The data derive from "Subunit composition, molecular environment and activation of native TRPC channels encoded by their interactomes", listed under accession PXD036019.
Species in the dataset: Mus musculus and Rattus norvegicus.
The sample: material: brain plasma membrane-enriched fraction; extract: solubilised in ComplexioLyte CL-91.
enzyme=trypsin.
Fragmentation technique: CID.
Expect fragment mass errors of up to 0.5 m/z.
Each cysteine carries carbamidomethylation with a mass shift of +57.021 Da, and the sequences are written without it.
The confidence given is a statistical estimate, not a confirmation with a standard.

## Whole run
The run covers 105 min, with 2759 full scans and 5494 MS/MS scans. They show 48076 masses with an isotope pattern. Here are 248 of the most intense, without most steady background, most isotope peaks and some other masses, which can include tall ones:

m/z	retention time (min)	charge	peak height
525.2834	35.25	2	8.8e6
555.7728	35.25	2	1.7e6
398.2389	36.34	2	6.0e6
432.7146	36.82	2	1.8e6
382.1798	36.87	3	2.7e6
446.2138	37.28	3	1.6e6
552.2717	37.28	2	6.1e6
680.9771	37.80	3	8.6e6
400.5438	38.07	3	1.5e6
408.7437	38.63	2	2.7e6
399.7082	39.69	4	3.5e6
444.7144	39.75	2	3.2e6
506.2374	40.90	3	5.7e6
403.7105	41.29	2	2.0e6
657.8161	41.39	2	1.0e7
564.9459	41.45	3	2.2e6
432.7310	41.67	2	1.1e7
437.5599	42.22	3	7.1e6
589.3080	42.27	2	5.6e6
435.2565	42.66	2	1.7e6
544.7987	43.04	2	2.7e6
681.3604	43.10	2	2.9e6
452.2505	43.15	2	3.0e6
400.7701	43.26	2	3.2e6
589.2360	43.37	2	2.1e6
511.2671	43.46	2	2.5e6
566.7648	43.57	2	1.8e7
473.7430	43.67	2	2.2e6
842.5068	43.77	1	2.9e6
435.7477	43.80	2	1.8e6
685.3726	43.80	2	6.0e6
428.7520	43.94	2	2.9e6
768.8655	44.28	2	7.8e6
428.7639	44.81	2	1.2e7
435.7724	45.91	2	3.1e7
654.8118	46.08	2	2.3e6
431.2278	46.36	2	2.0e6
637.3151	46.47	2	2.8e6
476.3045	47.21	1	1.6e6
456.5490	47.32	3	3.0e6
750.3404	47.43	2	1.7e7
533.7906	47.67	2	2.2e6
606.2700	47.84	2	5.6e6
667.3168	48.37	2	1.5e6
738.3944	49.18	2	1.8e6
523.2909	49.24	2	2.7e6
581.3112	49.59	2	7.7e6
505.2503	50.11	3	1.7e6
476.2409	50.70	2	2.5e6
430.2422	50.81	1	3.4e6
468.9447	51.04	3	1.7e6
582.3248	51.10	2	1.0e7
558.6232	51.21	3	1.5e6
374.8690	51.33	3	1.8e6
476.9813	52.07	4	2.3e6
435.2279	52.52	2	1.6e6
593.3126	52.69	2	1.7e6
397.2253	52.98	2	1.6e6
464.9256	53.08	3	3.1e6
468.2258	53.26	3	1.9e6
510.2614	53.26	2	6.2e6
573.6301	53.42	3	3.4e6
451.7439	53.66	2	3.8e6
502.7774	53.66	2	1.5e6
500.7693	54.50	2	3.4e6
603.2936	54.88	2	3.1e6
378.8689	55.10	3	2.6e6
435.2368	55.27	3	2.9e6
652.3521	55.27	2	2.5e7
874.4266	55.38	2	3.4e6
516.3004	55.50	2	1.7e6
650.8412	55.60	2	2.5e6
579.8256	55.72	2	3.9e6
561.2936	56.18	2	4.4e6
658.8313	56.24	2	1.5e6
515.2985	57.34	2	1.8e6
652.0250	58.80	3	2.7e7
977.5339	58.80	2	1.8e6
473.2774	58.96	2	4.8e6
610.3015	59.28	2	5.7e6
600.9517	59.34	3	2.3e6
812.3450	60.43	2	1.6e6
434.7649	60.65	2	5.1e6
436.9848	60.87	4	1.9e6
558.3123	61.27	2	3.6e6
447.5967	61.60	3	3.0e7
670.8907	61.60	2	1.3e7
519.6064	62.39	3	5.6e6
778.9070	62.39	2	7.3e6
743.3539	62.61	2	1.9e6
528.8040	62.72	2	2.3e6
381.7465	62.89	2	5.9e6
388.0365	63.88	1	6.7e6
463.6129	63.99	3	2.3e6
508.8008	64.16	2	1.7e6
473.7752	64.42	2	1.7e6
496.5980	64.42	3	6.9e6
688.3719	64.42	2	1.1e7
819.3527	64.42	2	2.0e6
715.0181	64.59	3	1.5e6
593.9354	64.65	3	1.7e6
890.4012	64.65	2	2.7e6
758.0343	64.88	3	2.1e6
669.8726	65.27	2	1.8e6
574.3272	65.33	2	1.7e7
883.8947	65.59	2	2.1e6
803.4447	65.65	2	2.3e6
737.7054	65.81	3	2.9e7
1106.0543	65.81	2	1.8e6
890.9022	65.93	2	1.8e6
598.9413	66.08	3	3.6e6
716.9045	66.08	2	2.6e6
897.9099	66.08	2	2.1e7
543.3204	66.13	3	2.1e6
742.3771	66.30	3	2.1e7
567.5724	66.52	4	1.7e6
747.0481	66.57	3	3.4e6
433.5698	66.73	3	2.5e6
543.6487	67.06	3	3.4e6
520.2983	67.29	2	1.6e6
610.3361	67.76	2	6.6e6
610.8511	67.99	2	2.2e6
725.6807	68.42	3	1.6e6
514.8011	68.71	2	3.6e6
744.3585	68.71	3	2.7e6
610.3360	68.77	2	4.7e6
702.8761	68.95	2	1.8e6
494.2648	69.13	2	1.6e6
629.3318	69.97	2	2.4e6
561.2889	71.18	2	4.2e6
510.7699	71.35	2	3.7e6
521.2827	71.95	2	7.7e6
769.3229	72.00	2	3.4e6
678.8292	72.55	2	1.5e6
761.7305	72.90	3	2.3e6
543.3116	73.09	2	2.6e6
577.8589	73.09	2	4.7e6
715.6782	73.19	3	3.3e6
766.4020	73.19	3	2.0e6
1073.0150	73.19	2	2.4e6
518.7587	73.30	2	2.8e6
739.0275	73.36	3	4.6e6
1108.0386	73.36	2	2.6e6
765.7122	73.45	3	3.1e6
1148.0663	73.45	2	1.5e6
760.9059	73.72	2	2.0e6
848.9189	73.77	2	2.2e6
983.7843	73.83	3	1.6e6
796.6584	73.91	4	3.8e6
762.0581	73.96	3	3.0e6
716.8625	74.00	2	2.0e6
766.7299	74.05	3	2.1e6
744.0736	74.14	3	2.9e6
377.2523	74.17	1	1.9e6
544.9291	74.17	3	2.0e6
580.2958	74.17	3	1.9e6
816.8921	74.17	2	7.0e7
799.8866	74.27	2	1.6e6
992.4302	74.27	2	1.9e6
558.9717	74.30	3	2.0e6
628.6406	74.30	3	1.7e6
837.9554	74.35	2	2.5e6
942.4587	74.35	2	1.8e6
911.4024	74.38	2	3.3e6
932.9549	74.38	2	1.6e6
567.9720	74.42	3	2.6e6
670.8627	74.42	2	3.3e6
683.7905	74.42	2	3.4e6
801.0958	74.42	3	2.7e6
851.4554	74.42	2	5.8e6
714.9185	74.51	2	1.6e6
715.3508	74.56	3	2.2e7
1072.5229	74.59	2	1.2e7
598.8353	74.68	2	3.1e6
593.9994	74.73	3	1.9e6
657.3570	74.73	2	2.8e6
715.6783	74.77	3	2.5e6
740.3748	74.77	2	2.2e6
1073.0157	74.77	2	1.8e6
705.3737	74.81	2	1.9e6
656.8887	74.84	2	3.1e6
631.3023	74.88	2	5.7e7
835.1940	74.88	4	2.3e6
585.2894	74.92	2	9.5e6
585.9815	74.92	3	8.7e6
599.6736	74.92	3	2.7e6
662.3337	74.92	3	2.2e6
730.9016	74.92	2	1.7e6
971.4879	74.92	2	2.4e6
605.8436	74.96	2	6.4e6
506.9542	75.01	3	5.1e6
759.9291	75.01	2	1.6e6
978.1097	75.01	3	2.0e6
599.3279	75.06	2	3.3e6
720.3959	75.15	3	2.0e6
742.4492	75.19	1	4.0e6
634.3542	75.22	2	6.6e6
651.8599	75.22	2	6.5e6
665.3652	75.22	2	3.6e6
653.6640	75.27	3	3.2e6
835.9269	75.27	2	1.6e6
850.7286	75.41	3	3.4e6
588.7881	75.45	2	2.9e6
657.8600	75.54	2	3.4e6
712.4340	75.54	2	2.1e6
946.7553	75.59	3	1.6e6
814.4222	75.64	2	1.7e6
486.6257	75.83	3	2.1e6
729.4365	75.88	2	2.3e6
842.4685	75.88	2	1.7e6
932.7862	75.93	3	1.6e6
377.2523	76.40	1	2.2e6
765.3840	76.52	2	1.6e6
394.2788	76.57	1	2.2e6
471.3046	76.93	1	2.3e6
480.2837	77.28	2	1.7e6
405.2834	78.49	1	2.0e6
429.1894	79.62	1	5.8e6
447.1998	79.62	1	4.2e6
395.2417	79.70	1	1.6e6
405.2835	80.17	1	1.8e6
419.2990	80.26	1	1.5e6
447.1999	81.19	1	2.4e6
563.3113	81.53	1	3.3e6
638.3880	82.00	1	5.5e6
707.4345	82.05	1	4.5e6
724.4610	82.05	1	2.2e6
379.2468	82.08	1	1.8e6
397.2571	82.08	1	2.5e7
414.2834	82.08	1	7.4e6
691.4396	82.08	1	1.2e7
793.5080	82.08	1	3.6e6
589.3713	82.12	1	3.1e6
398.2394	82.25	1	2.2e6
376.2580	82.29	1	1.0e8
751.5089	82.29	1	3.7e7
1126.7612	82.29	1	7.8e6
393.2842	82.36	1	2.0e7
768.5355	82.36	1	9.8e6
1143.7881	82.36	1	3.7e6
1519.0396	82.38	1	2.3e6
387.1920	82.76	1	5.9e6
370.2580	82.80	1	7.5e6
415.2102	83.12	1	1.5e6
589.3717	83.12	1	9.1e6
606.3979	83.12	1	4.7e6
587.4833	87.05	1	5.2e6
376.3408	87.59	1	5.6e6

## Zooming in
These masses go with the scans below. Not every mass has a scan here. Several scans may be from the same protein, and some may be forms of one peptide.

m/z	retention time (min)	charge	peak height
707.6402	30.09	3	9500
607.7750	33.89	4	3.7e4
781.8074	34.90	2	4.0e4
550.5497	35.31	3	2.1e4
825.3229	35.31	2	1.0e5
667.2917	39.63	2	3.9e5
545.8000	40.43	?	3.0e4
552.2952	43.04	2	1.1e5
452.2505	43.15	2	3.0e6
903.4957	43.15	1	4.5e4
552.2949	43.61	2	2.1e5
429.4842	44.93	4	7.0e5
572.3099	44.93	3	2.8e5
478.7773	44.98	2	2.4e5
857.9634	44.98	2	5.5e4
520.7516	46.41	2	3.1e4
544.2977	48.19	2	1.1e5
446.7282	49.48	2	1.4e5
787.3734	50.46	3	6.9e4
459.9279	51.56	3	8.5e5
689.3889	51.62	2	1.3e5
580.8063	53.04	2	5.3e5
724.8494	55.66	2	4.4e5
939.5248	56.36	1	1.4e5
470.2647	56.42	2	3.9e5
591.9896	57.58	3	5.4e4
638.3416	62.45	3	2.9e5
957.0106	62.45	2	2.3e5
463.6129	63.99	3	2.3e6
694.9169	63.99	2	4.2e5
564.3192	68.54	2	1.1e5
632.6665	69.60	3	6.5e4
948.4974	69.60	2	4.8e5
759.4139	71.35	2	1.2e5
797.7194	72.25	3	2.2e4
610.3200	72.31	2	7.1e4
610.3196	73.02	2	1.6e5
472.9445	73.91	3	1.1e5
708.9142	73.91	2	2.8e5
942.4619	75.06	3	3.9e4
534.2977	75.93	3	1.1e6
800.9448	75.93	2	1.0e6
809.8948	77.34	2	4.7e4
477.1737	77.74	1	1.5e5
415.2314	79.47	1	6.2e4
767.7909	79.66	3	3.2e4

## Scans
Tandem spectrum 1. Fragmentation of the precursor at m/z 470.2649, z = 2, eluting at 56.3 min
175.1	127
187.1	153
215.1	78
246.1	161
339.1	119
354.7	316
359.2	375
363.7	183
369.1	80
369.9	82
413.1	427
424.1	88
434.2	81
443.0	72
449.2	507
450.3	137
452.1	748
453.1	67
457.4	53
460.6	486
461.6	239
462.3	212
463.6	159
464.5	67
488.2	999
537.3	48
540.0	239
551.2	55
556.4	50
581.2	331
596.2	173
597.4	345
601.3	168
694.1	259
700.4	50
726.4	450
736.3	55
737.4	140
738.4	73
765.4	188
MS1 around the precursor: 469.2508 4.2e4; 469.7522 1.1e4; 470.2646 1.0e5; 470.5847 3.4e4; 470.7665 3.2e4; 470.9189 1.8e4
Assigned peaks:
m/z 175.1: y1
m/z 246.1: y2
m/z 339.1: b3
m/z 359.2: y3
m/z 434.2: b4-H2O
m/z 452.1: b4
m/z 453.1: b4+i
m/z 488.2: y4
m/z 581.2: b5
m/z 601.3: y5
m/z 700.4: y6
m/z 737.4: a7
m/z 765.4: b7
Possible identities:
- [Gln->pyro-Glu]-QQVIELAR	0.99
Source protein: STEAP2 metalloreductase (Steap2, D4A6H3)

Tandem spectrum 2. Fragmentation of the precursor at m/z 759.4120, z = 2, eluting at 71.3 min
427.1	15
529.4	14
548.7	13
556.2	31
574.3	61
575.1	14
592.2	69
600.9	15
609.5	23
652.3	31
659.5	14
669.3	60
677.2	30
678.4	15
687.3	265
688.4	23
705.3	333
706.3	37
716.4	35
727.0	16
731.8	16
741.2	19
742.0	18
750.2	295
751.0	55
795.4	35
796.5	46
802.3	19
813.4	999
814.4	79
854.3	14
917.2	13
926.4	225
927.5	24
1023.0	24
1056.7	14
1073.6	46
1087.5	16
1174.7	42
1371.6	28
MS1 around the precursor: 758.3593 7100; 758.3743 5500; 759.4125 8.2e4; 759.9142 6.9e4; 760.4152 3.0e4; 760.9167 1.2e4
Assigned peaks:
m/z 574.3: b5-H2O
m/z 575.1: b5-H2O+i
m/z 592.2: b5
m/z 652.3: y12(2+)
m/z 677.2: a6
m/z 687.3: b6-H2O
m/z 688.4: b6-H2O+i
m/z 705.3: b6
m/z 706.3: b6+i
m/z 716.4: y7
m/z 750.2: p-H2O(2+)
m/z 795.4: y8-H2O
m/z 796.5: y8-NH3
m/z 813.4: y8
m/z 814.4: y8+i
m/z 926.4: y9
m/z 927.5: y9+i
m/z 1073.6: y10
m/z 1174.7: y11
m/z 1371.6: b13
Possible identities:
- TLETFLPN[Deamidated]GINGIK	0.90
- TLETFLPNGIN[Deamidated]GIK	0.05
Positional isomers that this scan does not fully resolve.
Source protein: STEAP2 metalloreductase (Steap2, D4A6H3)

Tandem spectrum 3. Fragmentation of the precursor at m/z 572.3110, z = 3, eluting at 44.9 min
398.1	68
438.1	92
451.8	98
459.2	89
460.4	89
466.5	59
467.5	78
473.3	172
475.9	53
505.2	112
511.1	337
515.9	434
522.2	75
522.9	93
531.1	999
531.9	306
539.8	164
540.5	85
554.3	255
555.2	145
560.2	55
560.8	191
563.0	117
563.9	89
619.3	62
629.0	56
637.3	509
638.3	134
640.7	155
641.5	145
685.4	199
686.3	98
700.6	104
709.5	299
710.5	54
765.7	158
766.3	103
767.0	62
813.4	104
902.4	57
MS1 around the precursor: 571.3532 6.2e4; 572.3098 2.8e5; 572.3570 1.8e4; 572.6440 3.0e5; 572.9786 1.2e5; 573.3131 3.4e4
Assigned peaks:
m/z 451.8: b8(2+)
m/z 459.2: y4
m/z 473.3: y12(3+)
m/z 475.9: y8(2+)
m/z 511.1: y13(3+)
m/z 515.9: b9(2+)
m/z 522.2: b5
m/z 539.8: y9(2+)
m/z 554.3: y5-H2O
m/z 619.3: b6-H2O
m/z 629.0: b11(2+)
m/z 637.3: b6
m/z 638.3: b6+i
m/z 640.7: y11(2+)
m/z 685.4: y6
m/z 686.3: y6+i
m/z 709.5: y12(2+)
m/z 765.7: y13(2+)
m/z 813.4: y7
m/z 902.4: b8
Possible identities:
- ALLHSDQHQLLTNPK	0.99
Source protein: Calcium-activated potassium channel subunit beta-4 (Kcnmb4, Q9ESK8)

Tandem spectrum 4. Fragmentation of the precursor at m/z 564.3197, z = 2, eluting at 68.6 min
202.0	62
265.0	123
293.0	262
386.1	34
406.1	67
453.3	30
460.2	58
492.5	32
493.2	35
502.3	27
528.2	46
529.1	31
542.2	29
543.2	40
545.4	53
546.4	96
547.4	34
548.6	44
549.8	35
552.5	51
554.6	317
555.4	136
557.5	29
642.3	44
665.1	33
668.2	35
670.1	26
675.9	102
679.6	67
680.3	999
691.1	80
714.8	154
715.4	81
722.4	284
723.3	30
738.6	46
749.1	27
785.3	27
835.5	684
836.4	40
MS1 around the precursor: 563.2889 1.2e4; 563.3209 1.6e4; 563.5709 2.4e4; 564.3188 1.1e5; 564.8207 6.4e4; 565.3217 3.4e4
Assigned peaks:
m/z 265.0: a2
m/z 293.0: b2
m/z 406.1: b3
m/z 460.2: y4
m/z 542.2: y5-NH3
m/z 668.2: b5
m/z 722.4: y6
m/z 723.3: y6+i
m/z 835.5: y7
m/z 836.4: y7+i
Possible identities:
- YEIYVSILK	0.90
Source protein: Pleckstrin and Sec7 domain containing 3 (Psd3, A0A8I5Y8H6)

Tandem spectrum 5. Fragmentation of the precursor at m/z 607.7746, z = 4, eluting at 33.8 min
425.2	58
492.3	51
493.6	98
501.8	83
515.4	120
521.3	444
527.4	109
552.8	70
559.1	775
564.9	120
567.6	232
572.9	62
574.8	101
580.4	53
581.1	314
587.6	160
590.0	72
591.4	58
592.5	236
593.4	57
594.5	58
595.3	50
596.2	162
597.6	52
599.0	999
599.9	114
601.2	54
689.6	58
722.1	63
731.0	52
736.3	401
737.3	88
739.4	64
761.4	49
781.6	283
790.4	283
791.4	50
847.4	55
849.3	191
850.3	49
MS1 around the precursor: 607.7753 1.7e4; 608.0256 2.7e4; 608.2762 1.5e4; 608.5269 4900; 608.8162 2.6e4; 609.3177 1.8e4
Assigned peaks:
m/z 492.3: y4
m/z 493.6: b14(3+)
m/z 527.4: b15(3+)
m/z 581.1: b11(2+)
m/z 736.3: y6
m/z 737.3: y6+i
m/z 781.6: b15-H2O(2+)
m/z 790.4: b15(2+)
m/z 849.3: y7
m/z 850.3: y7+i
Possible identities:
- KNDGVKESSESTN[Deamidated]TTIEDEDTK	0.35
- KN[Deamidated]DGVKESSESTNTTIEDEDTK	0.30
- another sequence or form	0.35
Positional isomers that this scan does not fully resolve.
Source protein: Calcium/calmodulin-dependent protein kinase type II subunit alpha (Camk2a, P11275), if the peptide is right

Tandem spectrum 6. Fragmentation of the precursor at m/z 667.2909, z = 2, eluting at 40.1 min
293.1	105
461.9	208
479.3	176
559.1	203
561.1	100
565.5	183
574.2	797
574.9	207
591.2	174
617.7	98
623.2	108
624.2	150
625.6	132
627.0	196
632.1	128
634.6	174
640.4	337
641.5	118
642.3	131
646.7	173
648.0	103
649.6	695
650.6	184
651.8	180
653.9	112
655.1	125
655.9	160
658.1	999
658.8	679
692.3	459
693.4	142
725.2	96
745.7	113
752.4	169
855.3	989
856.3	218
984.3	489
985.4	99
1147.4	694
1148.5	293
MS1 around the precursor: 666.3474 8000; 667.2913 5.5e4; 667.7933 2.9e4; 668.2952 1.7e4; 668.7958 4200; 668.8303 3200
Assigned peaks:
m/z 574.2: y9(2+)
m/z 591.2: y5
m/z 617.7: y10(2+)
m/z 624.2: b5-H2O
m/z 642.3: b5
m/z 658.1: p-H2O(2+)
m/z 692.3: y6
m/z 693.4: y6+i
m/z 725.2: b6-H2O
m/z 855.3: y7
m/z 856.3: y7+i
m/z 984.3: y8
m/z 985.4: y8+i
m/z 1147.4: y9
m/z 1148.5: y9+i
Possible identities:
- VSYEYTEAEDK	0.99
Source protein: Calcium-activated potassium channel subunit beta-4 (Kcnmb4, Q9ESK8)

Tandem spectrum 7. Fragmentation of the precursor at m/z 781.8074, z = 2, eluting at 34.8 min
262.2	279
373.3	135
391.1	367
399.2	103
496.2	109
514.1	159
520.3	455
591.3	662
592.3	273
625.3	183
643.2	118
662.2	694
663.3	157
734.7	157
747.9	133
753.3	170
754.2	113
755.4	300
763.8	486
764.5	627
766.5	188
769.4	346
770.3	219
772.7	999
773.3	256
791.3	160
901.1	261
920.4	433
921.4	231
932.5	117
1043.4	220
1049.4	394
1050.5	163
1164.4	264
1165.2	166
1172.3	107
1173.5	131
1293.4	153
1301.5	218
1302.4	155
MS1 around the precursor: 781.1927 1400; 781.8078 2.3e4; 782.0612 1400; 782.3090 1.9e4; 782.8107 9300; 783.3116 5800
Assigned peaks:
m/z 262.2: y2
m/z 373.3: y3-H2O
m/z 391.1: y3
m/z 399.2: b4
m/z 496.2: b5-H2O
m/z 514.1: b5
m/z 520.3: y4
m/z 591.3: y5
m/z 592.3: y5+i
m/z 625.3: b6-H2O
m/z 643.2: b6
m/z 662.2: y6
m/z 663.3: y6+i
m/z 753.3: y13(2+)
m/z 772.7: p-H2O(2+)
m/z 791.3: y7
m/z 901.1: b8
m/z 920.4: y8
m/z 921.4: y8+i
m/z 1043.4: b10
m/z 1049.4: y9
m/z 1050.5: y9+i
m/z 1164.4: y10
m/z 1165.2: y10+i
m/z 1172.3: b11
m/z 1293.4: y11
m/z 1301.5: b12
m/z 1302.4: b12+i
Possible identities:
- GPDEDEEEAAEESR	0.99
Source protein: InaF motif containing 2 (Inafm2, A0ABK0M0V1)

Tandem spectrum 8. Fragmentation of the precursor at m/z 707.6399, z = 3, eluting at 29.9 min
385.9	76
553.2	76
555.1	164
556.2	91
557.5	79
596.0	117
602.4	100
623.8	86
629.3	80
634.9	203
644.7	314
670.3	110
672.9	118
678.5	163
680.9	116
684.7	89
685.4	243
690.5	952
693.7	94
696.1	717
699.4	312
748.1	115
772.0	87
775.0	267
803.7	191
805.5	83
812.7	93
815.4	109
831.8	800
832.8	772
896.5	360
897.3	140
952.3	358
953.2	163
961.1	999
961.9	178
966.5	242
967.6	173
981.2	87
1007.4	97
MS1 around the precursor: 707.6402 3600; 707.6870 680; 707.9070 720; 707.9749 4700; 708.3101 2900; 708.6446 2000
Assigned peaks:
m/z 555.1: y16(3+) or b6-H2O
m/z 602.4: y11(2+) or b12(2+)
m/z 775.0: y14(2+)
m/z 803.7: y15(2+) or y7
m/z 831.8: y16(2+)
m/z 896.5: y17(2+)
m/z 961.1: y18(2+)
Possible identities:
- AEEEGGSEEEVGDKSPQESK	0.90

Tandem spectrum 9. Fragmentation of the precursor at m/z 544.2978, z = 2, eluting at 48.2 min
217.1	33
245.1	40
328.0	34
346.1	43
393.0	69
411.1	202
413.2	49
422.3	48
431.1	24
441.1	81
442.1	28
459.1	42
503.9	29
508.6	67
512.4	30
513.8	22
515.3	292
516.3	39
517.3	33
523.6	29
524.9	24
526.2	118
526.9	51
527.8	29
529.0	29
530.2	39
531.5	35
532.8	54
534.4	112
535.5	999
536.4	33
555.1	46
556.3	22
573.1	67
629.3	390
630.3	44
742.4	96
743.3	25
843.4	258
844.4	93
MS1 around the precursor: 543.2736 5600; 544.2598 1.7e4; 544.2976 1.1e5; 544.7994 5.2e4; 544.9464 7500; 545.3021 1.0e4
Assigned peaks:
m/z 217.1: a2
m/z 245.1: b2
m/z 346.1: b3
m/z 422.3: y7(2+)
m/z 459.1: b4
m/z 515.3: y4
m/z 516.3: y4+i
m/z 535.5: p-H2O(2+)
m/z 573.1: b5
m/z 629.3: y5
m/z 630.3: y5+i
m/z 742.4: y6
m/z 743.3: y6+i
m/z 843.4: y7
m/z 844.4: y7+i
Possible identities:
- MLTINPSK[Formyl]R	0.80
- MLTINPS[Formyl]KR	0.10
Positional isomers that this scan does not fully resolve.
Source protein: Calcium/calmodulin-dependent protein kinase type II subunit alpha (Camk2a, P11275)

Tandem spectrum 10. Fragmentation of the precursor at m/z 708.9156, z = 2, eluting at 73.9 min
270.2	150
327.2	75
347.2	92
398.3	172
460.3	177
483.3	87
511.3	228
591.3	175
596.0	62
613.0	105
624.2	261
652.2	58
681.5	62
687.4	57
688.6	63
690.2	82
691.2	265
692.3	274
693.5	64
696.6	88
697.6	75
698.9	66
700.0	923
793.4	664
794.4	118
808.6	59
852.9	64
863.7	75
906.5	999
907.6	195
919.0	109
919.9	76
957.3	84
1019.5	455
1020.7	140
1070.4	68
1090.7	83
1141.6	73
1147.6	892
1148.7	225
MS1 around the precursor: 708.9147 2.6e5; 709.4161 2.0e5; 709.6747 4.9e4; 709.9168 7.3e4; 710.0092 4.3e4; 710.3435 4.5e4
Assigned peaks:
m/z 270.2: b2
m/z 327.2: b3
m/z 347.2: y3
m/z 398.3: b4
m/z 460.3: y4
m/z 483.3: a5
m/z 511.3: b5
m/z 591.3: y5
m/z 624.2: b6
m/z 652.2: y12(2+)
m/z 692.3: y6
m/z 693.5: y6+i
m/z 700.0: p-H2O(2+)
m/z 793.4: y7
m/z 794.4: y7+i
m/z 808.6: b8-H2O
m/z 906.5: y8
m/z 907.6: y8+i
m/z 1019.5: y9
m/z 1020.7: y9+i
m/z 1090.7: y10
m/z 1141.6: b11
m/z 1147.6: y11
m/z 1148.7: y11+i
Possible identities:
- LK[Formyl]GAILTTMLATR	0.85
- another sequence or form	0.15
Source protein: Calcium/calmodulin-dependent protein kinase type II subunit alpha (Camk2a, P11275) (or a close relative)

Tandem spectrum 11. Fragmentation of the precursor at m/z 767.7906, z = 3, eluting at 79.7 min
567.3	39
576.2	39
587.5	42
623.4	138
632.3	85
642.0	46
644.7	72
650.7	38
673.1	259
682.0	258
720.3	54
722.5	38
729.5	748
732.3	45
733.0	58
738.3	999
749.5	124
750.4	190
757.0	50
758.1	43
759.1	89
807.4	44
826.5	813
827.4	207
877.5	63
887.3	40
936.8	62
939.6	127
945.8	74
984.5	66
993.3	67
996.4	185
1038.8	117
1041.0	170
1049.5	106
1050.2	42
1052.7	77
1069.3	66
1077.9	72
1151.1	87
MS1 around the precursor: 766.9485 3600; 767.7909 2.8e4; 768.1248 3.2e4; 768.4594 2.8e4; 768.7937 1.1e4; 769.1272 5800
Assigned peaks:
m/z 623.4: b11-H2O(2+)
m/z 632.3: b11(2+)
m/z 673.1: b12-H2O(2+)
m/z 682.0: b12(2+)
m/z 720.3: b6
m/z 729.5: y7
m/z 738.3: b13(2+)
m/z 826.5: y8
m/z 827.4: y8+i
m/z 939.6: y9
m/z 945.8: y18(2+)
m/z 993.3: b18(2+)
m/z 996.4: y19(2+)
m/z 1038.8: y10
m/z 1049.5: b19(2+)
Possible identities:
- FYTPPNFVLALVLPSIVILGK	0.50
- FYTPPNFVLALVLPSIVLLGK	0.50
The sequence fits with Ile and with Leu.
Source protein: STEAP2 metalloreductase (Steap2, D4A6H3)

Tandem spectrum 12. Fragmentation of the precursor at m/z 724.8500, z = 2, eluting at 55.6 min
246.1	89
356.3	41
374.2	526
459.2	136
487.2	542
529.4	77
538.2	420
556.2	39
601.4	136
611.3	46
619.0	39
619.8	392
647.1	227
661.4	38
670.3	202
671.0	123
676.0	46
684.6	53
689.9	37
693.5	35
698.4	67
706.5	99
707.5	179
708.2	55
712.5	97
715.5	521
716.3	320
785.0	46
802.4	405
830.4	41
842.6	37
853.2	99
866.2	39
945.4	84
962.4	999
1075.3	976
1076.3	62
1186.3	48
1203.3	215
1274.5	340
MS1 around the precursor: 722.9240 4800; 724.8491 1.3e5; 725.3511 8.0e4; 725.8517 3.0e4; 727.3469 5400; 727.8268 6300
Assigned peaks:
m/z 246.1: y2
m/z 374.2: y3 or b3
m/z 459.2: a4
m/z 487.2: y4 or b4
m/z 529.4: y9-H2O(2+)
m/z 538.2: y9(2+)
m/z 601.4: y5
m/z 619.8: y10(2+)
m/z 647.1: b5
m/z 698.4: y6-NH3
m/z 802.4: y7
m/z 830.4: b7-H2O
m/z 945.4: b8-NH3 or y8-NH3
m/z 962.4: y8
m/z 1075.3: y9 or b9
m/z 1186.3: b10-NH3
m/z 1203.3: b10
m/z 1274.5: b11
Possible identities:
- [Gln->pyro-Glu]-QVYICSNNIQAR	0.99
Source protein: STEAP2 metalloreductase (Steap2, D4A6H3)

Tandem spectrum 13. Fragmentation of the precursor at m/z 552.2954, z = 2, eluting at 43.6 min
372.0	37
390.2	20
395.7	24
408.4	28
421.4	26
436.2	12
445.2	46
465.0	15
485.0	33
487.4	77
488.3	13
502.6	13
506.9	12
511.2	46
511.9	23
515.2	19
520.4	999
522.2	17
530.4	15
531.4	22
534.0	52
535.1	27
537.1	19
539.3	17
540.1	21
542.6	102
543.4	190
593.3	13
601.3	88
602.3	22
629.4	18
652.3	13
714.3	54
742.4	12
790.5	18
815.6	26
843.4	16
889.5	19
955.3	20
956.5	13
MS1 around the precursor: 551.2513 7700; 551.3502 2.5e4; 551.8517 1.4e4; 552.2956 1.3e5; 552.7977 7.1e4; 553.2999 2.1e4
Assigned peaks:
m/z 372.0: b3-H2O
m/z 408.4: y7(2+)
m/z 487.4: y4
m/z 488.3: y4+i
m/z 543.4: p-H2O(2+)
m/z 601.3: y5
m/z 602.3: y5+i
m/z 815.6: y7
Possible identities:
- [Formyl]-M[Oxidation]LTINPSKR	0.85
- another sequence or form	0.15
Source protein: Calcium/calmodulin-dependent protein kinase type II subunit alpha (Camk2a, P11275)

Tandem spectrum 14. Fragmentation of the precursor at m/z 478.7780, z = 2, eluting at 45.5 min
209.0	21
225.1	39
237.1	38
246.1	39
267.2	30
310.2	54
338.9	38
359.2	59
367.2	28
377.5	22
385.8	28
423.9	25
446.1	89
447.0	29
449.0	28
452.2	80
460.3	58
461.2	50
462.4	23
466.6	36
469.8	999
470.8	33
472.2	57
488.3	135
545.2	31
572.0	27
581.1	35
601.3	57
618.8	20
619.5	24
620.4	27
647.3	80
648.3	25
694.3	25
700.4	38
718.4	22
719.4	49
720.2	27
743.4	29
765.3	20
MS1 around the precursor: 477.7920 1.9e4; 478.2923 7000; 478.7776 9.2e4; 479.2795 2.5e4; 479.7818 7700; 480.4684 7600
Relative to scan 1, this peptide measures about 17.03 Da heavier. Recurring here: scan 1's y2, y3, y4, y5 and y6.
Assigned peaks:
m/z 246.1: y2
m/z 359.2: y3
m/z 452.2: b4-NH3
m/z 469.8: p-H2O(2+)
m/z 488.3: y4
m/z 601.3: y5
m/z 694.3: b6-NH3
m/z 700.4: y6
m/z 765.3: b7-NH3
Possible identities:
- QQVIELAR	0.98
Source protein: STEAP2 metalloreductase (Steap2, D4A6H3)

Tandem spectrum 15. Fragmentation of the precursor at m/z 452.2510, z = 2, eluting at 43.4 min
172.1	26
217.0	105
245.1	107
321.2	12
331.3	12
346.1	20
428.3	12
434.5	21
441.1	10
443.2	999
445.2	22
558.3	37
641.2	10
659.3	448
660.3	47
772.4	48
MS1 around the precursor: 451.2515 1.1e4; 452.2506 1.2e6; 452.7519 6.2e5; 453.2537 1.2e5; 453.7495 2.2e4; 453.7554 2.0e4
Assigned peaks:
m/z 217.0: a2 or y2-NH3
m/z 245.1: b2
m/z 331.3: y3
m/z 443.2: p-H2O(2+)
m/z 445.2: y4
m/z 558.3: y5
m/z 659.3: y6
m/z 660.3: y6+i
m/z 772.4: y7
Possible identities:
- MLTINPSK	0.99
Source protein: Calcium/calmodulin-dependent protein kinase type II subunit alpha (Camk2a, P11275)

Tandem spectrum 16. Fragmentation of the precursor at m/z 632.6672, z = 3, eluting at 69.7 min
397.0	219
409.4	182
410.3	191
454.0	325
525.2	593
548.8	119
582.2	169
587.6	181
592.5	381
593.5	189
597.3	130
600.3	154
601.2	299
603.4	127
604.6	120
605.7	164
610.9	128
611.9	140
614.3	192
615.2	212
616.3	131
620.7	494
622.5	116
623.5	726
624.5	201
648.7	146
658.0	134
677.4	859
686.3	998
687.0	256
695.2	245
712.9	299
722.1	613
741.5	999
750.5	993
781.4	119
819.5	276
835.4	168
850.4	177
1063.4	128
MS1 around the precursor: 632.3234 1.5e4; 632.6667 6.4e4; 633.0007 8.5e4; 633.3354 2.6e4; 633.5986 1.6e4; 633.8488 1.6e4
Assigned peaks:
m/z 397.0: b4
m/z 410.3: y7(2+)
m/z 454.0: b5
m/z 525.2: b6
m/z 582.2: b7
m/z 587.6: b13(2+)
m/z 601.2: y11(2+)
m/z 658.0: y12(2+)
m/z 686.3: y13(2+)
m/z 695.2: b8
m/z 712.9: y14-H2O(2+)
m/z 722.1: y6
m/z 750.5: y15(2+)
m/z 819.5: y7
Possible identities:
- [Gln->pyro-Glu]-QATLGAGLPIATPCTTVNK	0.90
Source protein: Acetyl-CoA acetyltransferase, mitochondrial (Acat1, P17764)

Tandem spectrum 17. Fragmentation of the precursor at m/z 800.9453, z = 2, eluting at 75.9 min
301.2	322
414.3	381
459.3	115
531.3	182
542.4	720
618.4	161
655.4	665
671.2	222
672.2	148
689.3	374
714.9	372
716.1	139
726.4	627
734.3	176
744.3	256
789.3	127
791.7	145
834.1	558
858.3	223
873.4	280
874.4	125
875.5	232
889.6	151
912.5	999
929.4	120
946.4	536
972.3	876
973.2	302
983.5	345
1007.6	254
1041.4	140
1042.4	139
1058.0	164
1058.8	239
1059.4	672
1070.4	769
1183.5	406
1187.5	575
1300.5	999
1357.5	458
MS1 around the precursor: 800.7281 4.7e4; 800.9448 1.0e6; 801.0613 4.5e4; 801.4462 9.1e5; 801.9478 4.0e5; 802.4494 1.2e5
Assigned peaks:
m/z 301.2: y3
m/z 414.3: y4
m/z 531.3: b5
m/z 542.4: y5
m/z 618.4: b6
m/z 655.4: y6
m/z 671.2: b7-H2O
m/z 689.3: b7
m/z 726.4: y7
m/z 791.7: p-H2O(2+)
m/z 858.3: b8-NH3
m/z 875.5: b8
m/z 912.5: y8
m/z 929.4: b9-NH3
m/z 946.4: b9
m/z 983.5: y9
m/z 1041.4: b10-H2O
m/z 1059.4: b10
m/z 1070.4: y10
m/z 1183.5: y11
m/z 1187.5: b11
m/z 1300.5: b12
m/z 1357.5: b13
Possible identities:
- GFNVISAWALQLGPK	0.99
Source protein: STEAP2 metalloreductase (Steap2, D4A6H3)

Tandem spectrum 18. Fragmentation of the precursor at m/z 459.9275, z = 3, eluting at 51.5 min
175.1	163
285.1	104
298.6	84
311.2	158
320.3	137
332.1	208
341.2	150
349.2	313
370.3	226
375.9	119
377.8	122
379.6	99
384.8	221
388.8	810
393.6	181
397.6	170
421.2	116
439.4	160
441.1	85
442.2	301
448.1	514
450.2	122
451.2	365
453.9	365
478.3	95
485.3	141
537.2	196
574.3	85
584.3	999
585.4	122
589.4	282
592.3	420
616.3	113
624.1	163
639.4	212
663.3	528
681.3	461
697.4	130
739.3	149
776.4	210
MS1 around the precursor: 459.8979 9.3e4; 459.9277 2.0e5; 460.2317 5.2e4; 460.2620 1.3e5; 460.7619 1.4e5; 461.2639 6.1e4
Assigned peaks:
m/z 311.2: b3-H2O
m/z 341.2: y7(2+)
m/z 349.2: b7(2+)
m/z 377.8: b8(2+)
m/z 397.6: y8(2+)
m/z 421.2: b9(2+)
m/z 450.2: b10(2+)
m/z 453.9: p-H2O(3+)
m/z 485.3: b5
m/z 537.2: y5
m/z 584.3: b6
m/z 585.4: b6+i
m/z 616.3: b13(2+) or y13-H2O(2+)
m/z 624.1: y6
m/z 681.3: y7
m/z 697.4: b7
Possible identities:
- KVTVGVIGSGDFAK	0.99
Source protein: STEAP2 metalloreductase (Steap2, D4A6H3)

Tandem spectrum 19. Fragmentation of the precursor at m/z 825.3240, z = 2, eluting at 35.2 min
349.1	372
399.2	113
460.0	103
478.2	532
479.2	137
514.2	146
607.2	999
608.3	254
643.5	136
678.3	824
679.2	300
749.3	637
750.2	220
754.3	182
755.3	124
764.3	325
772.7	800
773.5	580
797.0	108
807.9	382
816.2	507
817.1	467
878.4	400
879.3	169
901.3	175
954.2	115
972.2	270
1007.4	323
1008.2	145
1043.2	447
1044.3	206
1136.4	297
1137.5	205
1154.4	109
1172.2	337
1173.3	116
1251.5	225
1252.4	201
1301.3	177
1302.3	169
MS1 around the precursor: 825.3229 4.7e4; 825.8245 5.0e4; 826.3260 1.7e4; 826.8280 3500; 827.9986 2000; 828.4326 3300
Relative to scan 7, this peptide measures about 87.03 Da heavier. The peaks in common include scan 7's b4, b5, b8 and b12. Shifted by that mass: scan 7's y2 to 349.1 (y3 here), y3 to 478.2 (y4 here), y4 to 607.2 (y5 here), y5 to 678.3 (y6 here), y6 to 749.3 (y7 here).
Assigned peaks:
m/z 349.1: y3
m/z 399.2: b4
m/z 478.2: y4
m/z 479.2: y4+i
m/z 514.2: b5
m/z 607.2: y5
m/z 608.3: y5+i
m/z 678.3: y6
m/z 679.2: y6+i
m/z 749.3: y7
m/z 750.2: y7+i
m/z 754.3: b7-H2O
m/z 772.7: b14(2+)
m/z 797.0: y14(2+)
m/z 816.2: p-H2O(2+)
m/z 878.4: y8
m/z 879.3: y8+i
m/z 901.3: b8
m/z 954.2: b9-H2O
m/z 972.2: b9
m/z 1007.4: y9
m/z 1008.2: y9+i
m/z 1136.4: y10
m/z 1137.5: y10+i
m/z 1154.4: b11-H2O
m/z 1251.5: y11
m/z 1252.4: y11+i
m/z 1301.3: b12
m/z 1302.3: b12+i
Possible identities:
- GPDEDEEEAAEESRS	0.99
Source protein: InaF motif containing 2 (Inafm2, A0ABK0M0V1)

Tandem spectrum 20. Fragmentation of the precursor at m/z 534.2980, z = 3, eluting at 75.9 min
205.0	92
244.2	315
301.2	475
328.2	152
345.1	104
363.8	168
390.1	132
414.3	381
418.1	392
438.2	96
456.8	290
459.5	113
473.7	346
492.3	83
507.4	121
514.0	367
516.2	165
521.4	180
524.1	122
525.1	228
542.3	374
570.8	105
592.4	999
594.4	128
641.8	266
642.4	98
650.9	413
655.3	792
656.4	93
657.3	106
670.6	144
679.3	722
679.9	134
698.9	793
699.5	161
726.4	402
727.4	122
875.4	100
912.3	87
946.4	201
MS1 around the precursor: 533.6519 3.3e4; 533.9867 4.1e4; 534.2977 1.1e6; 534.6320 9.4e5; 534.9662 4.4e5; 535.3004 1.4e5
The same neutral mass as scan 17, at another charge and at about the same time. Shared peaks include scan 17's b8, b9, y3, y4, y5, y6, y7 and y8.
Assigned peaks:
m/z 205.0: b2
m/z 244.2: y2
m/z 301.2: y3
m/z 328.2: y6(2+)
m/z 345.1: b7(2+)
m/z 363.8: y7(2+)
m/z 414.3: y4
m/z 418.1: b4
m/z 438.2: b8(2+)
m/z 456.8: y8(2+)
m/z 473.7: b9(2+)
m/z 492.3: y9(2+)
m/z 521.4: b10-H2O(2+)
m/z 542.3: y5
m/z 592.4: y11(2+)
m/z 594.4: b11(2+)
m/z 641.8: y12(2+) or b12-H2O(2+)
m/z 650.9: b12(2+)
m/z 655.3: y6
m/z 656.4: y6+i
m/z 679.3: b13(2+)
m/z 698.9: y13(2+)
m/z 726.4: y7
m/z 727.4: y7+i
m/z 875.4: b8
m/z 912.3: y8
m/z 946.4: b9
Possible identities:
- GFNVISAWALQLGPK	0.99
Source protein: STEAP2 metalloreductase (Steap2, D4A6H3)

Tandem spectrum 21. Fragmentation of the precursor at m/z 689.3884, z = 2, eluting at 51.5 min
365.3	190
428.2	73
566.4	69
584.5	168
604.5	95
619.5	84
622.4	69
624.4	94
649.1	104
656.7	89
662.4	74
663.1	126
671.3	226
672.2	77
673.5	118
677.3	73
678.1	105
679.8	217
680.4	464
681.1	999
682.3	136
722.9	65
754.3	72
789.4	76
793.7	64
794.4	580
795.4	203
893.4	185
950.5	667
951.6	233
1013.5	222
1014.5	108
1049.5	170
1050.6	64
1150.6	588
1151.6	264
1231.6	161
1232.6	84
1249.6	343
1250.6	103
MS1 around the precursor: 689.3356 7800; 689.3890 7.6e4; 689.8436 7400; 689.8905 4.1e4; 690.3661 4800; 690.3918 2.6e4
The same neutral mass as scan 18, at another charge and at about the same time. The peaks in common include scan 18's b6, y6 and y7.
Assigned peaks:
m/z 365.3: y3
m/z 428.2: b4
m/z 566.4: b6-H2O
m/z 584.5: b6
m/z 624.4: y6
m/z 680.4: p-H2O(2+)
m/z 681.1: y7
m/z 682.3: y7+i
m/z 754.3: b8
m/z 794.4: y8
m/z 795.4: y8+i
m/z 893.4: y9
m/z 950.5: y10
m/z 951.6: y10+i
m/z 1013.5: b11
m/z 1014.5: b11+i
m/z 1049.5: y11
m/z 1050.6: y11+i
m/z 1150.6: y12
m/z 1151.6: y12+i
m/z 1231.6: b13
m/z 1232.6: b13+i
m/z 1249.6: y13
m/z 1250.6: y13+i
Possible identities:
- KVTVGVIGSGDFAK	0.99
Source protein: STEAP2 metalloreductase (Steap2, D4A6H3)

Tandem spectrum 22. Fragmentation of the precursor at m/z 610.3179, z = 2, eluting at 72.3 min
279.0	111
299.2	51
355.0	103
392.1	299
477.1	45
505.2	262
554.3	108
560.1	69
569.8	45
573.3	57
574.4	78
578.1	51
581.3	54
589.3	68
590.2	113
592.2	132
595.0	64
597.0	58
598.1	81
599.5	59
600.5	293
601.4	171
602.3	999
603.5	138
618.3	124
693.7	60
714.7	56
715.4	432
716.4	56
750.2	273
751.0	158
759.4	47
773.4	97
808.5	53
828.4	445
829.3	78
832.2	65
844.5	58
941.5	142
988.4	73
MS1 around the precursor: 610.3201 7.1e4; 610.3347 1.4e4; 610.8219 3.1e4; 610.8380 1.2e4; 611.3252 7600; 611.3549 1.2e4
Assigned peaks:
m/z 279.0: b2
m/z 392.1: b3
m/z 477.1: a4
m/z 505.2: y4 or b4
m/z 602.3: y5
m/z 603.5: y5+i
m/z 618.3: b5
m/z 715.4: y6
m/z 716.4: y6+i
m/z 828.4: y7
m/z 829.3: y7+i
m/z 941.5: y8
m/z 988.4: b8
Possible identities:
- M[Oxidation]MLLLPCIGR	0.75
- MM[Oxidation]LLLPCIGR	0.25
Positional isomers that this scan does not fully resolve.
Source protein: STEAP2 metalloreductase (Steap2, D4A6H3)

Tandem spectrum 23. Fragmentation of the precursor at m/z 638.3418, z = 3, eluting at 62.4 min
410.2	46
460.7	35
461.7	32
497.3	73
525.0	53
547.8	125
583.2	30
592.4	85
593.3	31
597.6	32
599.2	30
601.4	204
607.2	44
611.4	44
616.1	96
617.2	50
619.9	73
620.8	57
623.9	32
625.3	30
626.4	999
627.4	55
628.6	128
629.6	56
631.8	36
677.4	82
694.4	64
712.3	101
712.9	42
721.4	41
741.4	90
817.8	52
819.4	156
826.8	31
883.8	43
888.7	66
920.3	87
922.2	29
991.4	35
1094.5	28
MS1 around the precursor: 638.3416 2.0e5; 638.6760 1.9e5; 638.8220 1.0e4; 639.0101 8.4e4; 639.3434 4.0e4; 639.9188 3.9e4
Compared with scan 16, this peptide measures about 17.02 Da heavier. Shared peaks include that scan's y7, y7(2+) and y11(2+). Moved by the same mass: scan 16's b7 to 599.2, b8 to 712.3.
Assigned peaks:
m/z 410.2: y7(2+)
m/z 460.7: y8(2+)
m/z 497.3: b11(2+)
m/z 547.8: b12(2+)
m/z 592.4: y11-H2O(2+)
m/z 599.2: b7
m/z 601.4: y11(2+)
m/z 677.4: y13-H2O(2+)
m/z 712.3: b8
m/z 741.4: y15-H2O(2+)
m/z 819.4: y7
m/z 826.8: b17(2+)
m/z 920.3: y8
m/z 991.4: y9
m/z 1094.5: b12
Possible identities:
- QATLGAGLPIATPCTTVNK	0.90
Source protein: Acetyl-CoA acetyltransferase, mitochondrial (Acat1, P17764)

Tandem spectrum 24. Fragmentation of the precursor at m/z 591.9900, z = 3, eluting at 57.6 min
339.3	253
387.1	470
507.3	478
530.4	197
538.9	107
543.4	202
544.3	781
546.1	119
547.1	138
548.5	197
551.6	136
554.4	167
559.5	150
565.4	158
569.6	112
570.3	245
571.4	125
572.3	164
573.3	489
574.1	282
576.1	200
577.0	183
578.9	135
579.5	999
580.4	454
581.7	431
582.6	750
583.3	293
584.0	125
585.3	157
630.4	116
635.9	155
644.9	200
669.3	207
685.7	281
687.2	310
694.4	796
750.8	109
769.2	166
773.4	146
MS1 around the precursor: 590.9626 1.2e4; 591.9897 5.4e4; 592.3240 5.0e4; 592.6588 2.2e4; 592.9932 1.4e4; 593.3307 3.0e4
Assigned peaks:
m/z 387.1: y3
m/z 543.4: y5
m/z 544.3: b9(2+)
m/z 630.4: y6
m/z 644.9: b12(2+)
m/z 669.3: y7-H2O
m/z 687.2: y7
m/z 694.4: b13(2+)
m/z 773.4: b6
Possible identities:
- RLIYQVSNLGSGVPDR	0.90
Source protein: Ig-like domain-containing protein (A0ABK0KZ09)

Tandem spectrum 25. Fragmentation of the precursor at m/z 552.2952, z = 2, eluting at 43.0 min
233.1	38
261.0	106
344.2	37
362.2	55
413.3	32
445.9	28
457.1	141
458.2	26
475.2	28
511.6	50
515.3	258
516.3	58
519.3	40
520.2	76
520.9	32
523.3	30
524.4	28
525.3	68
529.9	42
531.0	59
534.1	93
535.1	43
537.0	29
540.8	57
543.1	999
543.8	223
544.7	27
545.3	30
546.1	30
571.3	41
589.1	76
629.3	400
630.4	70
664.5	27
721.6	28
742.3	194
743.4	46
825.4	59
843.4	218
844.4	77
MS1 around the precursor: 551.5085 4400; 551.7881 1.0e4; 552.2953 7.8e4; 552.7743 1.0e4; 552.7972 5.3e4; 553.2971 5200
Assigned peaks:
m/z 233.1: a2
m/z 261.0: b2
m/z 344.2: b3-H2O
m/z 362.2: b3
m/z 475.2: b4
m/z 515.3: y4
m/z 516.3: y4+i
m/z 543.1: p-H2O(2+)
m/z 571.3: b5-H2O
m/z 629.3: y5
m/z 630.4: y5+i
m/z 742.3: y6
m/z 743.4: y6+i
m/z 825.4: y7-H2O
m/z 843.4: y7
m/z 844.4: y7+i
Possible identities:
- M[Oxidation]LTINPSK[Formyl]R	0.80
- M[Oxidation]LTINPS[Formyl]KR	0.05
Positional isomers that this scan does not fully resolve.
Source protein: Calcium/calmodulin-dependent protein kinase type II subunit alpha (Camk2a, P11275)

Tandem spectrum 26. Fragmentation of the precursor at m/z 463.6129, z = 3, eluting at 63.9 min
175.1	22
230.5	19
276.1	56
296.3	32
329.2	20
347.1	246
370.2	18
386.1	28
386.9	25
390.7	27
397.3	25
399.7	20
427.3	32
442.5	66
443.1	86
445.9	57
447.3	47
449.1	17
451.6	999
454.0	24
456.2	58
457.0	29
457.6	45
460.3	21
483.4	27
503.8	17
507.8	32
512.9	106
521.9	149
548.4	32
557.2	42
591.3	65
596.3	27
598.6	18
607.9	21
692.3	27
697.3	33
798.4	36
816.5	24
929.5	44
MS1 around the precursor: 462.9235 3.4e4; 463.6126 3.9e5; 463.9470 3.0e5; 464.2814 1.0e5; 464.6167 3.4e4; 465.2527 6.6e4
Relative to scan 10, this peptide measures about 28.00 Da lighter. The peaks in common include scan 10's y3, y4, y5 and y6. Moved by the same mass: scan 10's b4 to 370.2, b5 to 483.4, b6 to 596.3.
Assigned peaks:
m/z 175.1: y1
m/z 276.1: y2
m/z 296.3: y5(2+)
m/z 329.2: y3-H2O
m/z 347.1: y3
m/z 370.2: b4
m/z 397.3: y7(2+)
m/z 399.7: b8(2+)
m/z 443.1: y4-NH3
m/z 456.2: b9-H2O(2+)
m/z 460.3: y4
m/z 483.4: b5
m/z 512.9: b10-H2O(2+)
m/z 521.9: b10(2+)
m/z 591.3: y5
m/z 596.3: b6
m/z 607.9: b12(2+)
m/z 692.3: y6
m/z 697.3: b7
m/z 798.4: b8
m/z 929.5: b9
Possible identities:
- LKGAILTTMLATR	0.99
Source protein: Calcium/calmodulin-dependent protein kinase type II subunit alpha (Camk2a, P11275) (or a close relative)

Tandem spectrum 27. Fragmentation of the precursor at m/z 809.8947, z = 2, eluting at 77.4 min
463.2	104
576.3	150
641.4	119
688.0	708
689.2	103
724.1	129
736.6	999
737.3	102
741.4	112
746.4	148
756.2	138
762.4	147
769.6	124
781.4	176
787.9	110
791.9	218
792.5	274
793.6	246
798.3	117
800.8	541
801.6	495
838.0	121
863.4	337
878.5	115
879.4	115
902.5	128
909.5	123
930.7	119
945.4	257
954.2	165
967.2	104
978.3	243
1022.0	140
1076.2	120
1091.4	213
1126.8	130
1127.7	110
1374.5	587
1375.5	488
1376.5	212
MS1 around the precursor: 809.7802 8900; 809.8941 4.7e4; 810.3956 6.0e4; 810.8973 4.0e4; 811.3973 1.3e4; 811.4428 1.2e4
Assigned peaks:
m/z 463.2: y3
m/z 576.3: y4
m/z 641.4: b5
m/z 688.0: y10(2+)
m/z 736.6: y11(2+)
m/z 756.2: b6
m/z 762.4: y5
m/z 800.8: p-H2O(2+)
m/z 863.4: y6
m/z 978.3: y7
m/z 1091.4: y8
m/z 1374.5: y10
m/z 1375.5: y10+i
Possible identities:
- FPPWLDTWLQCR	0.99
Source protein: STEAP2 metalloreductase (Steap2, D4A6H3)

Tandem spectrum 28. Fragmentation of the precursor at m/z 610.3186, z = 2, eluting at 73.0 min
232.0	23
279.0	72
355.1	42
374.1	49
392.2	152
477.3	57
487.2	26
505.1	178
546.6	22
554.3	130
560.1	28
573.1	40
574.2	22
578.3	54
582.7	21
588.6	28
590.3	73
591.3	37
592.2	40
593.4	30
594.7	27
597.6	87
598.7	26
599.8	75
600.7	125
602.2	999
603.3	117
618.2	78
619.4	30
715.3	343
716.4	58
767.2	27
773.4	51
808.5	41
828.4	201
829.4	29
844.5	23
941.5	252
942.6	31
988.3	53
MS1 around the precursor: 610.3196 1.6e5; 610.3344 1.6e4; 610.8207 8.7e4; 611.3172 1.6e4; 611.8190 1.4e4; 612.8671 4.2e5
Assigned peaks:
m/z 232.0: y2
m/z 279.0: b2
m/z 374.1: b3-H2O
m/z 392.2: b3
m/z 477.3: a4
m/z 505.1: y4 or b4
m/z 590.3: a5
m/z 602.2: y5
m/z 603.3: y5+i
m/z 618.2: b5
m/z 619.4: b5+i
m/z 715.3: y6
m/z 716.4: y6+i
m/z 828.4: y7
m/z 829.4: y7+i
m/z 941.5: y8
m/z 942.6: y8+i
m/z 988.3: b8
Possible identities:
- M[Oxidation]MLLLPCIGR	0.65
- MM[Oxidation]LLLPCIGR	0.30
Positional isomers that this scan does not fully resolve.
Source protein: STEAP2 metalloreductase (Steap2, D4A6H3)

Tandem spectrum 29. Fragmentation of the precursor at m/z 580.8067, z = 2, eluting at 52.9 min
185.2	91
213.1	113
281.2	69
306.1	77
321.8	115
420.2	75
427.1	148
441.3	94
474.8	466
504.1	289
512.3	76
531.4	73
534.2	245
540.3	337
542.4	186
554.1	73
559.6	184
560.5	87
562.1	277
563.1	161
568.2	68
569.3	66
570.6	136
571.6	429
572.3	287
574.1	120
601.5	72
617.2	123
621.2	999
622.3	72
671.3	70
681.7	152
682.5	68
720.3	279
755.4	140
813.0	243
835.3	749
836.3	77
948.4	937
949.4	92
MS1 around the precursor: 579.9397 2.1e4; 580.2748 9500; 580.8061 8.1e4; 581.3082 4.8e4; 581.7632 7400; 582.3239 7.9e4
Assigned peaks:
m/z 185.2: a2
m/z 213.1: b2
m/z 306.1: y2
m/z 420.2: y3
m/z 441.3: b4
m/z 474.8: y8(2+)
m/z 512.3: a5
m/z 531.4: y9(2+)
m/z 534.2: y4
m/z 540.3: b5
m/z 571.6: p-H2O(2+)
m/z 621.2: y5
m/z 622.3: y5+i
m/z 720.3: y6
m/z 835.3: y7
m/z 836.3: y7+i
m/z 948.4: y8
m/z 949.4: y8+i
Possible identities:
- VLIDVSNNMR	0.99
Source protein: STEAP2 metalloreductase (Steap2, D4A6H3)

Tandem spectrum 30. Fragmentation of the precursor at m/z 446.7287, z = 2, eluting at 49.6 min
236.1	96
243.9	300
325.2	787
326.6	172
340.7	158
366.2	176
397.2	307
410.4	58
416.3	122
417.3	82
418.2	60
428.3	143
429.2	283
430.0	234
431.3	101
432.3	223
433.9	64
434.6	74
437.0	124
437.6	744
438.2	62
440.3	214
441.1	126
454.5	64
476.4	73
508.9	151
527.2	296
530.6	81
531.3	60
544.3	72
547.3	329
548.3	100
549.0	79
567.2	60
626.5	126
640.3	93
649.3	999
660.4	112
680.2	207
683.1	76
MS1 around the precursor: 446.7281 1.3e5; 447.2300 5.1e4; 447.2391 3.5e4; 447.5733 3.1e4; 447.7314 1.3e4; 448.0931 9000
Assigned peaks:
m/z 243.9: b3
m/z 325.2: y6(2+)
m/z 366.2: y3
m/z 428.3: b5
m/z 437.6: p-H2O(2+)
m/z 527.2: b6
m/z 640.3: b7
m/z 649.3: y6
Possible identities:
- [Formyl]-SGAPSVLPH	0.80
- S[Formyl]GAPSVLPH	0.05
Positional isomers that this scan does not fully resolve.
Source protein: Calcium/calmodulin-dependent protein kinase type II subunit alpha (Camk2a, P11275)

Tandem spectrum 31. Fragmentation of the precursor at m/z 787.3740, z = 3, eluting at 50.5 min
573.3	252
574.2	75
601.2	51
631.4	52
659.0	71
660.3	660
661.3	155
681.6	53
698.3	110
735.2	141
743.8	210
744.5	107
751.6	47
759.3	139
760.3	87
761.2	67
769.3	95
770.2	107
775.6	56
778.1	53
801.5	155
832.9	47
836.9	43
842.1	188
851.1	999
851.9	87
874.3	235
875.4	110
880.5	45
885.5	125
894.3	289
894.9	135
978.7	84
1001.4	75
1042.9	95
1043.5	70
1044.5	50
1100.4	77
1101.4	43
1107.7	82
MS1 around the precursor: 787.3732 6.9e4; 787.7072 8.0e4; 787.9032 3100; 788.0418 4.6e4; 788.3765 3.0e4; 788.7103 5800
Assigned peaks:
m/z 573.3: y5
m/z 574.2: y5+i
m/z 601.2: b12(2+)
m/z 660.3: y6
m/z 661.3: y6+i
m/z 743.8: b15(2+)
m/z 759.3: y7
m/z 760.3: y7+i
m/z 874.3: y8 or a9
m/z 894.3: b18(2+)
m/z 1001.4: b10
m/z 1042.9: b21(2+)
m/z 1100.4: b11
m/z 1101.4: b11+i
Possible identities:
- GSGQEEEKGVVTNGLDVSPAEEK at M+1	0.90

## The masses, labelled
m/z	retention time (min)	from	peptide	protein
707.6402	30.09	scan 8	AEEEGGSEEEVGDKSPQESK	-
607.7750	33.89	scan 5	KNDGVKESSESTN[Deamidated]TTIEDEDTK (only a guess)	Camk2a, if the peptide is right
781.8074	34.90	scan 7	GPDEDEEEAAEESR	Inafm2
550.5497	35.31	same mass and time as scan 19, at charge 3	GPDEDEEEAAEESRS	Inafm2
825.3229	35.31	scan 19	GPDEDEEEAAEESRS	Inafm2
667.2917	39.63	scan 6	VSYEYTEAEDK	Kcnmb4
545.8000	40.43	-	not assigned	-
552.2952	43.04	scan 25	M[Oxidation]LTINPSK[Formyl]R (site uncertain)	Camk2a
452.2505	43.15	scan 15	MLTINPSK	Camk2a
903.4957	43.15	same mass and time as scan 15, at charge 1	MLTINPSK	Camk2a
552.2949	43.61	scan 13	[Formyl]-M[Oxidation]LTINPSKR	Camk2a
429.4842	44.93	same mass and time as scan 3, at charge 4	ALLHSDQHQLLTNPK	Kcnmb4
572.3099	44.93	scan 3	ALLHSDQHQLLTNPK	Kcnmb4
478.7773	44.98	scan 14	QQVIELAR	Steap2
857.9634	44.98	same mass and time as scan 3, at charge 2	ALLHSDQHQLLTNPK	Kcnmb4
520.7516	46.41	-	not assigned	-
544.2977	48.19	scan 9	MLTINPSK[Formyl]R (site uncertain)	Camk2a
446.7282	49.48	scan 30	[Formyl]-SGAPSVLPH (site uncertain)	Camk2a
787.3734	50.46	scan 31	GSGQEEEKGVVTNGLDVSPAEEK at M+1	-
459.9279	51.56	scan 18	KVTVGVIGSGDFAK	Steap2
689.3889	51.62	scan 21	KVTVGVIGSGDFAK	Steap2
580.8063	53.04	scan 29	VLIDVSNNMR	Steap2
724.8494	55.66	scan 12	[Gln->pyro-Glu]-QVYICSNNIQAR	Steap2
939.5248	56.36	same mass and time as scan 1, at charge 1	[Gln->pyro-Glu]-QQVIELAR	Steap2
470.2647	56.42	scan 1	[Gln->pyro-Glu]-QQVIELAR	Steap2
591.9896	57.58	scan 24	RLIYQVSNLGSGVPDR	Ig-like domain-containing protein (A0ABK0KZ09)
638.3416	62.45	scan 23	QATLGAGLPIATPCTTVNK	Acat1
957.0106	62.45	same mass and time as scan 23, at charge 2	QATLGAGLPIATPCTTVNK	Acat1
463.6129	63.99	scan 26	LKGAILTTMLATR	Camk2a (or a close relative)
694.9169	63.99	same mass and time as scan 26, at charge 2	LKGAILTTMLATR	Camk2a (or a close relative)
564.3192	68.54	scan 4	YEIYVSILK	Psd3
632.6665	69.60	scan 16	[Gln->pyro-Glu]-QATLGAGLPIATPCTTVNK	Acat1
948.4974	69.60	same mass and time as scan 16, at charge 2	[Gln->pyro-Glu]-QATLGAGLPIATPCTTVNK	Acat1
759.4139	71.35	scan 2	TLETFLPN[Deamidated]GINGIK (site uncertain)	Steap2
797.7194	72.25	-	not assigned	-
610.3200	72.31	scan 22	M[Oxidation]MLLLPCIGR (site uncertain)	Steap2
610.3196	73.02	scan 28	M[Oxidation]MLLLPCIGR (site uncertain)	Steap2
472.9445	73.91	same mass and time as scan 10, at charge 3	LK[Formyl]GAILTTMLATR	Camk2a (or a close relative)
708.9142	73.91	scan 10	LK[Formyl]GAILTTMLATR	Camk2a (or a close relative)
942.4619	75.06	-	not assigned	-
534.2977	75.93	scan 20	GFNVISAWALQLGPK	Steap2
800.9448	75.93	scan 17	GFNVISAWALQLGPK	Steap2
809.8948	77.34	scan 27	FPPWLDTWLQCR	Steap2
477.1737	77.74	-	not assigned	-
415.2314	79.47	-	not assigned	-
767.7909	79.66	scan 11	FYTPPNFVLALVLPSIVILGK (I or L uncertain)	Steap2

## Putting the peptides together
- Scans 1, 2, 11, 12, 14, 17, 18, 20, 21, 22, 27, 28 and 29: 9 peptides of STEAP2 metalloreductase (Steap2, D4A6H3). These scans cover residues 12-25, 29-42, 111-120, 144-158, 163-182, 290-301 and 425-455 of its 489 residues.
- Scans 3 and 6: 2 peptides of Calcium-activated potassium channel subunit beta-4 (Kcnmb4, Q9ESK8). These scans cover residues 6-16 and 98-112 of its 210 residues.
- Scans 7 and 19: 2 peptides of InaF motif containing 2 (Inafm2, A0ABK0M0V1). These scans cover residues 136-150 of its 151 residues.
- Scans 9, 10, 13, 15, 25, 26 and 30: 4 peptides of Calcium/calmodulin-dependent protein kinase type II subunit alpha (Camk2a, P11275). These scans cover residues 251-259, 299-311 and 470-478 of its 478 residues. 1 of the peptides could also come from a close relative. Scan 5 may belong here too.